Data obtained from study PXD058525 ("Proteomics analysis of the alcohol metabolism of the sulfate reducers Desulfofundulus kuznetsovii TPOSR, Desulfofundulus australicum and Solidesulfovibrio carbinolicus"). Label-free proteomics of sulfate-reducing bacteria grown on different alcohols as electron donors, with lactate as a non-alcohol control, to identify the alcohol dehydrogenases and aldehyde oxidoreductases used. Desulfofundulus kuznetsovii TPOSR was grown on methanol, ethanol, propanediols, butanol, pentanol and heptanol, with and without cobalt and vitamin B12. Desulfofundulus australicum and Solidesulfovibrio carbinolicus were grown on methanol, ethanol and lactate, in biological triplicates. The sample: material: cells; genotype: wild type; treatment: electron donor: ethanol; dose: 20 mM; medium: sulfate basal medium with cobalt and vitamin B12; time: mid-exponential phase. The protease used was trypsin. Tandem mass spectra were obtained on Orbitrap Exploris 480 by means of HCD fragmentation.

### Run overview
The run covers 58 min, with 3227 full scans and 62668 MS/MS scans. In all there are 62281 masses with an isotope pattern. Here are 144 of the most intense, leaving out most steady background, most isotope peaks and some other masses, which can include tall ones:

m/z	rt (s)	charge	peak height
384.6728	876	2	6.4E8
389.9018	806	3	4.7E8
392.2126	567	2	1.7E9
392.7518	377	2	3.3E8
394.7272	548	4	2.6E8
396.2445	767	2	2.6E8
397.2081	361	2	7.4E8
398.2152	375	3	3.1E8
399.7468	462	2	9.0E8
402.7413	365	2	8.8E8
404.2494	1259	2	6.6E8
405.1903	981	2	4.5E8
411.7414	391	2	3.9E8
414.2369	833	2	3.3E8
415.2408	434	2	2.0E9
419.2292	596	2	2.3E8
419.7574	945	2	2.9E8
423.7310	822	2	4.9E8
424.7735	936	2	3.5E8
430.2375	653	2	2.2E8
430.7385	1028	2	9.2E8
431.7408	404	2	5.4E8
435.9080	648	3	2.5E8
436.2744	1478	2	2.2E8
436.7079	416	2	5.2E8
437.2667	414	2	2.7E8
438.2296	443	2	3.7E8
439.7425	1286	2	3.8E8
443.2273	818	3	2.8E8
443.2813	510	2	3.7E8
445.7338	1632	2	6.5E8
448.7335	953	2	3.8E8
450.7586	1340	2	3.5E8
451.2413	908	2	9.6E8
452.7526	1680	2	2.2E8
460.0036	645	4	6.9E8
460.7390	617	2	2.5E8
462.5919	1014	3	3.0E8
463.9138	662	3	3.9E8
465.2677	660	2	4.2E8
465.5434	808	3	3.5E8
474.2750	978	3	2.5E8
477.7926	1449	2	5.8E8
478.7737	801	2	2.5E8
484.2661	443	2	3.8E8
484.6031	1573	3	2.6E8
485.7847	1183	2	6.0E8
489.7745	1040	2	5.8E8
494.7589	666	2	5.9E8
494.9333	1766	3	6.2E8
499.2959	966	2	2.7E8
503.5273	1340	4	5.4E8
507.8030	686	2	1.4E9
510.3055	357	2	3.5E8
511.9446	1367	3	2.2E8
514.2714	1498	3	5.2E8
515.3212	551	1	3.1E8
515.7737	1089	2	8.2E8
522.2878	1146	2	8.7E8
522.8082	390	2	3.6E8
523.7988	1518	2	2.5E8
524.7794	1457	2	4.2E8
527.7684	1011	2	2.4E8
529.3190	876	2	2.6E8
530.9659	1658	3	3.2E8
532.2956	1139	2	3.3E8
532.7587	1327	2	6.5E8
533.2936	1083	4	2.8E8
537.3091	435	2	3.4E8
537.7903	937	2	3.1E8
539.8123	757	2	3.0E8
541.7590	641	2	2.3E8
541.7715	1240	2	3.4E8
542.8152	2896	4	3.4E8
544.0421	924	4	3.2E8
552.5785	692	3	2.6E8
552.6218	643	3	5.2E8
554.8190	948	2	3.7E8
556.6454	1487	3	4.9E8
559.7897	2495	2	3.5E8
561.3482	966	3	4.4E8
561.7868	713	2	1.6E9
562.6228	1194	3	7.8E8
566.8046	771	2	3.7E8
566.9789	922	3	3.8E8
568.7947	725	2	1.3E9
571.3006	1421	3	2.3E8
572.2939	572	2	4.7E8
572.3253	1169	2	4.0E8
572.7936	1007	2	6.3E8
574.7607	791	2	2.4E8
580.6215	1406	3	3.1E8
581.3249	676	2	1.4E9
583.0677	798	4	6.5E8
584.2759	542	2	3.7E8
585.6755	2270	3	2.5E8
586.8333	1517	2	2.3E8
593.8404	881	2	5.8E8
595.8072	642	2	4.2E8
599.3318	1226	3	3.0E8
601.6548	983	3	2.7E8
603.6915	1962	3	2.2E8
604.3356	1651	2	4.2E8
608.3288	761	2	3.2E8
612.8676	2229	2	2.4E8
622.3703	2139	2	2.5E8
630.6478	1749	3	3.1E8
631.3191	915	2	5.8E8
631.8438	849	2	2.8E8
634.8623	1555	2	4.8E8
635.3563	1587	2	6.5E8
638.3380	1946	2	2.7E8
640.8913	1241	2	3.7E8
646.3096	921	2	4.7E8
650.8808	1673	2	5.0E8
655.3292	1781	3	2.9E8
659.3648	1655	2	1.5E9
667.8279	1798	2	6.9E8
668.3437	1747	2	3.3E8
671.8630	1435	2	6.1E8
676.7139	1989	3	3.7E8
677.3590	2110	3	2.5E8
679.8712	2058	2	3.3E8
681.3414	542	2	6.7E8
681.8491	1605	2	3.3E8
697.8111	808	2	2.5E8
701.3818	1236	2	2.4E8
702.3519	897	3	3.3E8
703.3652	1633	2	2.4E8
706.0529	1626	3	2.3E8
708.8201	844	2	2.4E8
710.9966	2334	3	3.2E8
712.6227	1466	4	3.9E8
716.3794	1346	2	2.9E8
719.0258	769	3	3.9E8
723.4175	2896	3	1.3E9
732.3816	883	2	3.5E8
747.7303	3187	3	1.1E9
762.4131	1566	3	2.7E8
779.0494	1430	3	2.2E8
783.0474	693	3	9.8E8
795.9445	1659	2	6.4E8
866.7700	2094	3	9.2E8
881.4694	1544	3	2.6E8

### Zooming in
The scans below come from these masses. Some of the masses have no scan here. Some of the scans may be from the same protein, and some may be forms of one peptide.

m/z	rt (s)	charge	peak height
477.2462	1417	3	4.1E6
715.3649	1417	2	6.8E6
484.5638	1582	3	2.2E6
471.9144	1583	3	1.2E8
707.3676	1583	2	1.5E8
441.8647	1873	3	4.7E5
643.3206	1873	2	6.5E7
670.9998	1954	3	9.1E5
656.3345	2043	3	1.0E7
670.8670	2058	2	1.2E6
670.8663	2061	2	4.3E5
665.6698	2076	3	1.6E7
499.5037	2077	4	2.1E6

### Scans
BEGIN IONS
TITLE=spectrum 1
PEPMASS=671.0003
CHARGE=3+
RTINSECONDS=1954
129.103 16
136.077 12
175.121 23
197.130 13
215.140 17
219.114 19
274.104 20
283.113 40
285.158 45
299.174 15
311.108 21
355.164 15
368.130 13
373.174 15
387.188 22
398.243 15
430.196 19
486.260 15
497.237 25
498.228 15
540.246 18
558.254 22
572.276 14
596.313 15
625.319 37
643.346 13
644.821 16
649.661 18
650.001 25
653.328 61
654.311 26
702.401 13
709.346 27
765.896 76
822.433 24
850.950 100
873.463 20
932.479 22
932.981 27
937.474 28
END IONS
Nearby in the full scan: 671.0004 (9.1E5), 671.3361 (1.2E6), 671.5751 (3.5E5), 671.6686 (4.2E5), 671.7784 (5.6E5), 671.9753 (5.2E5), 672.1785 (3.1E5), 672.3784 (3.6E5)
Call: M(+15.99)YGILEEQFRDYFKR (confident)
Protein: Small ribosomal subunit protein uS4 (rpsD, A0A4P6HSP9, Solidesulfovibrio carbinolicus)
Peaks accounted for:
  850.950 y13^2
  765.896 y11^2
  283.113 a2
  709.346 y10^2
  932.981 y14^2 iso1
  822.433 y12^2
  175.121 y1
  932.479 y14^2
  311.108 b2
  644.821 y9^2
  596.313 y4-NH3
  368.130 b3
  136.077 Imm-Y

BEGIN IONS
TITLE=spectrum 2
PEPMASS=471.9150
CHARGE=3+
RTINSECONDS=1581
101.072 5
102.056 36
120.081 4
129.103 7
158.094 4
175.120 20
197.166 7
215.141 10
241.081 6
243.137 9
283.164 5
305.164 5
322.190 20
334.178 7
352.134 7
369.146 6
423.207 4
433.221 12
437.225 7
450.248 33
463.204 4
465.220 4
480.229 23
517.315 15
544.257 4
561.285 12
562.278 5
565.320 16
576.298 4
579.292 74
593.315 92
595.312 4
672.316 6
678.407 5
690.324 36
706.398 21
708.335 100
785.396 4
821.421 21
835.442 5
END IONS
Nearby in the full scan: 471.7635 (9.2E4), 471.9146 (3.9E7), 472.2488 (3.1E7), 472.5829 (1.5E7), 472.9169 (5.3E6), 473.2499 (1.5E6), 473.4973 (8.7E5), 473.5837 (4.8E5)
Call: KMYGILEEQFR (confident)
Protein: Small ribosomal subunit protein uS4 (rpsD, A0A4P6HSP9, Solidesulfovibrio carbinolicus)
Peaks accounted for:
  708.335 y5
  593.315 b5
  579.292 y4
  102.056 Imm-E
  690.324 y5-H2O
  450.248 y3
  480.229 b4
  821.421 y6
  706.398 b6
  175.120 y1
  322.190 y2
  565.320 a5
  433.221 y3-NH3
  561.285 y4-H2O
  215.141 int(LE-CO)
  243.137 int(LE)
  352.134 int(MYG)
  334.178 int(YGI)
  305.164 y2-NH3
  678.407 a6
  835.442 b7
  101.072 Imm-Q
  465.220 int(MYGI)
  158.094 y1-NH3
  120.081 Imm-F
  463.204 b4-NH3
  423.207 b3

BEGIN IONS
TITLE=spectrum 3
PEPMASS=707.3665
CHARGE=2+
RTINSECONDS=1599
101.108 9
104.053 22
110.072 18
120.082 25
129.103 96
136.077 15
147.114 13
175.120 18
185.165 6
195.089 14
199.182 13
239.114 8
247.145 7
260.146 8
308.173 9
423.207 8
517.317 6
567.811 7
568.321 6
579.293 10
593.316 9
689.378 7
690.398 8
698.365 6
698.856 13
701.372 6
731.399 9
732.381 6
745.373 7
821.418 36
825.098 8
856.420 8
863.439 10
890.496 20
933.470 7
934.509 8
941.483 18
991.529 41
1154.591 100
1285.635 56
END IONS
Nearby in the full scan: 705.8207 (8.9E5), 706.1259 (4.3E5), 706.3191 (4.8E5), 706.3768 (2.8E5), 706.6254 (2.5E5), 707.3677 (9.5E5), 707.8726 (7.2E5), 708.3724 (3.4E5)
The same neutral mass as scan 2, at another charge and at about the same time. Shared peaks include that scan's b3, b5, y1, y4 and y6.
Call: KMYGILEEQFR (confident)
Protein: Small ribosomal subunit protein uS4 (rpsD, A0A4P6HSP9, Solidesulfovibrio carbinolicus)
Peaks accounted for:
  1154.591 y9
  1285.635 y10
  991.529 y8
  821.418 y6
  120.082 Imm-F
  104.053 Imm-M
  175.120 y1
  136.077 Imm-Y
  698.856 precursor-NH3^2
  579.293 y4
  101.108 a1
  593.316 b5
  260.146 b2
  423.207 b3
  934.509 y7
  689.378 b6-NH3
  698.365 precursor-H2O^2

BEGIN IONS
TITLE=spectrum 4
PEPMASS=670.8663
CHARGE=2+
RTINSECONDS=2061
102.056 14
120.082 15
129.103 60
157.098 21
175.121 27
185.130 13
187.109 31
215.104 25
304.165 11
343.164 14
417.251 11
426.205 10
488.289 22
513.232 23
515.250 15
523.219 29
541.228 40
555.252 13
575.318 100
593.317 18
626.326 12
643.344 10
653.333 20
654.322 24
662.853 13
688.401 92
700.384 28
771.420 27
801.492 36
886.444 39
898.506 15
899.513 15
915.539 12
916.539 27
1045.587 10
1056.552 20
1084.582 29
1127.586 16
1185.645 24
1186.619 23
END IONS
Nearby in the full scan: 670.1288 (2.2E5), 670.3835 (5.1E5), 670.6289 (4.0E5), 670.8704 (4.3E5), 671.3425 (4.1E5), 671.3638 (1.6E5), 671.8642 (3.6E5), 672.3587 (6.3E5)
Call: GVT(-18.01)GENLLSALER (leaning) / GVTGE(-18.01)NLLSALER (doubtful)
Protein: Small ribosomal subunit protein uS4 (rpsD, A0A4P6HSP9, Solidesulfovibrio carbinolicus)
Peaks accounted for (top candidate):
  575.318 y5
  688.401 y6
  129.103 a2
  801.492 y7
  1084.582 y10-NH3
  523.219 b6-NH3
  175.121 y1
  488.289 y4
  157.098 b2
  653.333 b7
  899.513 y8-NH3 iso1
  898.506 y8-NH3
  102.056 Imm-E
  185.130 int(AL)
  915.539 y8
  417.251 y3
  304.165 y2
  426.205 b5

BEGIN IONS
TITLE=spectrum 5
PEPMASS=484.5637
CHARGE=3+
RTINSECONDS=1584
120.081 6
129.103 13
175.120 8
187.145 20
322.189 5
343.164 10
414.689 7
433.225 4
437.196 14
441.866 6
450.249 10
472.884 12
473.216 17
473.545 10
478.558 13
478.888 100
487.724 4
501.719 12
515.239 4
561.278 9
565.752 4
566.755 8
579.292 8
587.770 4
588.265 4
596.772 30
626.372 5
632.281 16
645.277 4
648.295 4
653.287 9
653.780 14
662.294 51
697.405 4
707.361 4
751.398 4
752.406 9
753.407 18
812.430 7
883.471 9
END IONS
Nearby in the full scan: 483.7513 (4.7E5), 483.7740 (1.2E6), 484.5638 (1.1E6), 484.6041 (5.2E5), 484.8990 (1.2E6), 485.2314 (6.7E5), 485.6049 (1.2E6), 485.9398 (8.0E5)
Relative to scan 2, this peptide measures about 37.95 Da heavier. Recurring here: scan 2's y1, y2, y3 and y4.
Call: KMYGILEEQFR + a calcium ion in place of two protons (+37.947 Da) (site open) (fairly confident)
Protein: Small ribosomal subunit protein uS4 (rpsD, A0A4P6HSP9, Solidesulfovibrio carbinolicus)
Peaks accounted for:
  478.888 precursor-NH3^3
  662.294 y10^2
  596.772 y9^2
  653.780 y10-NH3^2
  437.196 b7^2
  478.558 precursor-H2O^3
  501.719 b8^2
  450.249 y3
  561.278 y4-H2O
  653.287 y10-H2O^2
  175.120 y1
  579.292 y4
  441.866 y10^3
  120.081 Imm-F
  322.189 y2
  515.239 y8^2
  588.265 y9-NH3^2
  587.770 y9-H2O^2
  565.752 b9^2
  433.225 y3-NH3

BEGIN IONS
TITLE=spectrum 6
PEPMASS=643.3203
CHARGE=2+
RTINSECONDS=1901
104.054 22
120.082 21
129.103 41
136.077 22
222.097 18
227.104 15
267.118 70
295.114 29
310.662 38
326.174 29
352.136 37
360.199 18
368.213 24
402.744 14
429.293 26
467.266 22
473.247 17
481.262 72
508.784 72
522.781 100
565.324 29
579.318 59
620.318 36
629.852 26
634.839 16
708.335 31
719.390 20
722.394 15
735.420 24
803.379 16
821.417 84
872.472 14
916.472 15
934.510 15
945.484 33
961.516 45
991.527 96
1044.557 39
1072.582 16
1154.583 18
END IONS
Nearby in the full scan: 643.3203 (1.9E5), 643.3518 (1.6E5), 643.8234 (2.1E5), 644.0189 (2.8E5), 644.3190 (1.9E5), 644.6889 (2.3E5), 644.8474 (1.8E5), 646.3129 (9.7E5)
Relative to scan 3, this peptide measures about 128.09 Da lighter. The peaks in common include that scan's y6, y7, y8 and y9. Moved by the same mass: that scan's b3 to 295.114 (b2 here).
Call: MYGILEEQFR (confident)
Protein: Small ribosomal subunit protein uS4 (rpsD, A0A4P6HSP9, Solidesulfovibrio carbinolicus)
Peaks accounted for:
  991.527 y8
  821.417 y6
  267.118 a2
  352.136 b3
  708.335 y5
  295.114 b2
  136.077 Imm-Y
  104.054 Imm-M
  120.082 Imm-F
  1154.583 y9
  934.510 y7
  916.472 y7-H2O

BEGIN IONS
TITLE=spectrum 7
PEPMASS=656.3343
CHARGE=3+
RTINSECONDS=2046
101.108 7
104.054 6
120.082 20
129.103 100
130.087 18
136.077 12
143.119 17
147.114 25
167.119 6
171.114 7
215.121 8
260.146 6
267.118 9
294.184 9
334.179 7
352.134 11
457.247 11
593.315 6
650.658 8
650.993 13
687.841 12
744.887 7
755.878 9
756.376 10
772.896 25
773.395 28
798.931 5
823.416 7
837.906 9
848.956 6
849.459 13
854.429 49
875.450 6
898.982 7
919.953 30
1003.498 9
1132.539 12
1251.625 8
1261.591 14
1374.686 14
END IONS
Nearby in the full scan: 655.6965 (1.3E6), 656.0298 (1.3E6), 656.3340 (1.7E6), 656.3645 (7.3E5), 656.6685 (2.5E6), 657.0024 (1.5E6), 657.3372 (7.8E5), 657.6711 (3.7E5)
Against scan 2, this peptide measures about 553.26 Da heavier. The peaks in common include that scan's b5. Moved by the same mass: that scan's y2 to 875.450 (y6 here), y3 to 1003.498 (y7 here), y4 to 1132.539 (y8 here), y5 to 1261.591 (y9 here), y6 to 1374.686 (y10 here).
Call: KMYGILEEQFRDYFK (confident)
Protein: Small ribosomal subunit protein uS4 (rpsD, A0A4P6HSP9, Solidesulfovibrio carbinolicus)
Peaks accounted for:
  129.103 y1-H2O
  854.429 y13^2
  919.953 y14^2
  773.395 y12^2 iso1
  147.114 y1
  772.896 y12^2
  120.082 Imm-F
  130.087 y1-NH3
  143.119 int(GI-CO)
  1261.591 y9
  1374.686 y10
  650.993 precursor-NH3^3 iso1
  687.841 y10^2
  1132.539 y8
  136.077 Imm-Y
  457.247 y3
  352.134 int(MYG)
  756.376 b12^2 iso1
  294.184 y2
  755.878 b12^2
  1003.498 y7
  650.658 precursor-NH3^3
  101.108 a1
  334.179 int(YGI)
  171.114 int(GI)
  875.450 y6
  104.054 Imm-M
  593.315 b5
  260.146 b2

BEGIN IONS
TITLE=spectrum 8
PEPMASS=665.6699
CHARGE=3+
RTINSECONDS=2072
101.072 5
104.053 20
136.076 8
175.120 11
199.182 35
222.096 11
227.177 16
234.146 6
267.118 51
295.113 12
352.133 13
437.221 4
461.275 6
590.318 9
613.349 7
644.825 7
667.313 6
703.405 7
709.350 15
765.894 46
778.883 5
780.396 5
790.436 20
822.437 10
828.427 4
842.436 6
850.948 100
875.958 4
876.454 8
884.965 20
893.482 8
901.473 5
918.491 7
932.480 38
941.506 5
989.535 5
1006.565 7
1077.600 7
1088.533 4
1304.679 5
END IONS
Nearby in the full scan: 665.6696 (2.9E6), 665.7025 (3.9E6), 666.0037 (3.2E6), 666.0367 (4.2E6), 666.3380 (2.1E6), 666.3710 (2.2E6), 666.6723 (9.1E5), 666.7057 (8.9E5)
Relative to scan 1, this peptide measures about 15.99 Da lighter. Shared peaks include scan 1's y1, y9^2, y10^2, y11^2, y12^2, y13^2 and y14^2. Shifted by that mass: scan 1's b2 to 295.113, b3 to 352.133.
Call: MYGILEEQFRDYFKR (confident)
Protein: Small ribosomal subunit protein uS4 (rpsD, A0A4P6HSP9, Solidesulfovibrio carbinolicus)
Peaks accounted for:
  850.948 y13^2
  267.118 a2
  765.894 y11^2
  932.480 y14^2
  104.053 Imm-M
  709.350 y10^2
  352.133 b3
  295.113 b2
  175.120 y1
  822.437 y12^2
  136.076 Imm-Y
  644.825 y9^2
  613.349 y4
  842.436 y13-NH3^2
  101.072 Imm-Q
Probably co-isolated: IILVDHSDLAQSLENLSK/3 at m/z 665.70, with b2 227.177, y2 234.146, y4 461.275, y5 590.318, y6 703.405, y7 790.436, b8 893.482, y8 918.491, y9 989.535, b9 1006.565, b10 1077.600, y12 1304.679

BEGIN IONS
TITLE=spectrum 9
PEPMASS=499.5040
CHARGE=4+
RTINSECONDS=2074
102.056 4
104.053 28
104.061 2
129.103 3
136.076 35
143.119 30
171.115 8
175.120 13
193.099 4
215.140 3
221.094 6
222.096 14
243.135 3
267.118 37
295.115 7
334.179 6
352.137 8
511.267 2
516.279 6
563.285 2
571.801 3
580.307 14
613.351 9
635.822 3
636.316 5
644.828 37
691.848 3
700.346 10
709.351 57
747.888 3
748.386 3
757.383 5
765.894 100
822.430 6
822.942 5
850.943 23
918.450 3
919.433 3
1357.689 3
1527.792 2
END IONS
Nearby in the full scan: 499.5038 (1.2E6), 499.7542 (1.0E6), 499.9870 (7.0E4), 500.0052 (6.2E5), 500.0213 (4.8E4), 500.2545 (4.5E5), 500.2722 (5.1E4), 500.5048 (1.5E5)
The same neutral mass as scan 8, in a different charge state and at about the same time. Recurring here: scan 8's b3, y1, y4, y9^2, y10^2, y11^2, y12^2 and y13^2.
Call: MYGILEEQFRDYFKR (confident)
Protein: Small ribosomal subunit protein uS4 (rpsD, A0A4P6HSP9, Solidesulfovibrio carbinolicus)
Peaks accounted for:
  765.894 y11^2
  709.351 y10^2
  644.828 y9^2
  267.118 a2
  136.076 Imm-Y
  143.119 int(GI-CO)
  104.053 Imm-M
  850.943 y13^2
  580.307 y8^2
  175.120 y1
  700.346 y10-H2O^2
  613.351 y4
  352.137 b3
  171.115 int(GI)
  295.115 b2
  822.430 y12^2
  334.179 int(YGI)
  516.279 y7^2
  221.094 int(YG)
  636.316 y9-NH3^2
  757.383 y11-NH3^2
  102.056 Imm-E
  193.099 int(YG-CO)
  215.140 int(LE-CO)
  635.822 y9-H2O^2
  571.801 y8-NH3^2
  243.135 int(LE)

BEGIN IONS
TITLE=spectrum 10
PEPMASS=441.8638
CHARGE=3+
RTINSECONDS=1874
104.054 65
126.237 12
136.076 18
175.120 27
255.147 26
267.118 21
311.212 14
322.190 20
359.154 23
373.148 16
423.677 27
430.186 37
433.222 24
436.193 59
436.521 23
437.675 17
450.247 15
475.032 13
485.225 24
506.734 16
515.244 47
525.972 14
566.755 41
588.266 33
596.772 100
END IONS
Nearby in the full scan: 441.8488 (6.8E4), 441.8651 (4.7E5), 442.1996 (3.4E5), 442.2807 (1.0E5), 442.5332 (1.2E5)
Against scan 5, this peptide measures about 128.10 Da lighter. Shared peaks include scan 5's y1, y2, y3, y8^2 and y9^2.
Call: MYGILEEQFR with a calcium ion in place of two protons (+37.947 Da) (unlocalised) (fairly confident)
Protein: Small ribosomal subunit protein uS4 (rpsD, A0A4P6HSP9, Solidesulfovibrio carbinolicus)
Peaks accounted for:
  596.772 y9^2
  104.054 Imm-M
  436.193 precursor-NH3^3
  515.244 y8^2
  430.186 y6^2
  588.266 y9-NH3^2
  175.120 y1
  433.222 y3-NH3
  267.118 a2
  322.190 y2
  136.076 Imm-Y
  506.734 y8-NH3^2
  450.247 y3

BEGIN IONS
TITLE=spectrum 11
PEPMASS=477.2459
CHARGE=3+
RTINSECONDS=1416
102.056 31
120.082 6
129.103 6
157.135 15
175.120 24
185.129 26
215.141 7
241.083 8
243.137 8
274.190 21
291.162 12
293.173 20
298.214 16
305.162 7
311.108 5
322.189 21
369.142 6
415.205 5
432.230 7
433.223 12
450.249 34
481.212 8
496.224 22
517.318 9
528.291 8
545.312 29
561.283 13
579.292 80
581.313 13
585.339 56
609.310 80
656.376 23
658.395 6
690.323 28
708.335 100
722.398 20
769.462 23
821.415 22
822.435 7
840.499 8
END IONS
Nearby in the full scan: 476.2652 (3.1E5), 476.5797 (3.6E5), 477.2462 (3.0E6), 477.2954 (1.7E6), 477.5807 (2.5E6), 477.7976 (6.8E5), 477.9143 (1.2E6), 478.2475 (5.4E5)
Relative to scan 2, this peptide measures about 15.99 Da heavier. Shared peaks include scan 2's y1, y2, y3, y4, y5 and y6. Moved by the same mass: that scan's b4 to 496.224, b5 to 609.310, b6 to 722.398.
Call: KM(+15.99)YGILEEQFR (confident)
Protein: Small ribosomal subunit protein uS4 (rpsD, A0A4P6HSP9, Solidesulfovibrio carbinolicus)
Peaks accounted for:
  708.335 y5
  609.310 b5
  579.292 y4
  450.249 y3
  102.056 Imm-E
  545.312 b5-CH4SO
  690.323 y5-H2O
  175.120 y1
  496.224 b4
  821.415 y6
  322.189 y2
  722.398 b6
  581.313 a5
  561.283 y4-H2O
  433.223 y3-NH3
  481.212 int(M(+15.99)YGI)
  243.137 int(LE)
  215.141 int(LE-CO)
  432.230 b4-CH4SO
  305.162 b5^2
  658.395 b6-CH4SO
  120.082 Imm-F
  311.108 int(M(+15.99)Y)

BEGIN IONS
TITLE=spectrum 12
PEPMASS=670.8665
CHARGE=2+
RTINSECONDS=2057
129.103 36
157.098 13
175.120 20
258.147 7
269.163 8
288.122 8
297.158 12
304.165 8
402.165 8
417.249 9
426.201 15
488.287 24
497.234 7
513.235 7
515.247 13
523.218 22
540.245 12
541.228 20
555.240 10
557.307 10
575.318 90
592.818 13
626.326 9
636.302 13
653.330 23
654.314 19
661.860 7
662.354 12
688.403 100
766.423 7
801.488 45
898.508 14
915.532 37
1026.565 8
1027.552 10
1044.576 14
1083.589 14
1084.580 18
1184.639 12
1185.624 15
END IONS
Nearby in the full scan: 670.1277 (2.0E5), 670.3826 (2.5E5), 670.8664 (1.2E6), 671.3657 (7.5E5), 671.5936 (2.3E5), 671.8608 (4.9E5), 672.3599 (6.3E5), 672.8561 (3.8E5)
Call: GVTGE(-18.01)NLLSALER (doubtful) / GVT(-18.01)GENLLSALER (doubtful)
Protein: Small ribosomal subunit protein uS4 (rpsD, A0A4P6HSP9, Solidesulfovibrio carbinolicus), if the peptide is right
Peaks accounted for (top candidate):
  688.403 y6
  575.318 y5
  801.488 y7
  915.532 y8
  129.103 a2
  488.287 y4
  653.330 b7
  523.218 b6-NH3
  175.120 y1
  426.201 b5
  1083.589 y10
  898.508 y8-NH3
  636.302 b7-NH3
  157.098 b2
  592.818 y11^2
  662.354 precursor-NH3^2
  297.158 b4-H2O
  540.245 b6
  1184.639 y11
  557.307 y5-H2O
  417.249 y3
  304.165 y2
  1026.565 y9
  661.860 precursor-H2O^2
  258.147 b3

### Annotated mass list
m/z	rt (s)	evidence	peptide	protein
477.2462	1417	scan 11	KM(+15.99)YGILEEQFR	rpsD
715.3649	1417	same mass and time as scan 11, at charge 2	KM(+15.99)YGILEEQFR	rpsD
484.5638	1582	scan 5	KMYGILEEQFR plus a calcium ion in place of two protons (+37.947 Da), site not determined	rpsD
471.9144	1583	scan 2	KMYGILEEQFR	rpsD
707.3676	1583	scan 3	KMYGILEEQFR	rpsD
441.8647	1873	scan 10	MYGILEEQFR with a calcium ion in place of two protons (+37.947 Da) (unlocalised)	rpsD
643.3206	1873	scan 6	MYGILEEQFR	rpsD
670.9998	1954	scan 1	M(+15.99)YGILEEQFRDYFKR	rpsD
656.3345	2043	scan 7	KMYGILEEQFRDYFK	rpsD
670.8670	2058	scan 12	GVTGE(-18.01)NLLSALER (only a guess)	rpsD, if the peptide is right
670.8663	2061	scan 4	GVT(-18.01)GENLLSALER (site uncertain)	rpsD
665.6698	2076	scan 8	MYGILEEQFRDYFKR	rpsD
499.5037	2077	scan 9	MYGILEEQFRDYFKR	rpsD

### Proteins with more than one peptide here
- Scans 1, 2, 3, 4, 5, 6, 7, 8, 9, 10 and 11: 5 peptides of Small ribosomal subunit protein uS4 (rpsD, A0A4P6HSP9, Solidesulfovibrio carbinolicus). These scans cover residues 65-80 and 86-98 of its 208 residues. Scan 12 may belong here too.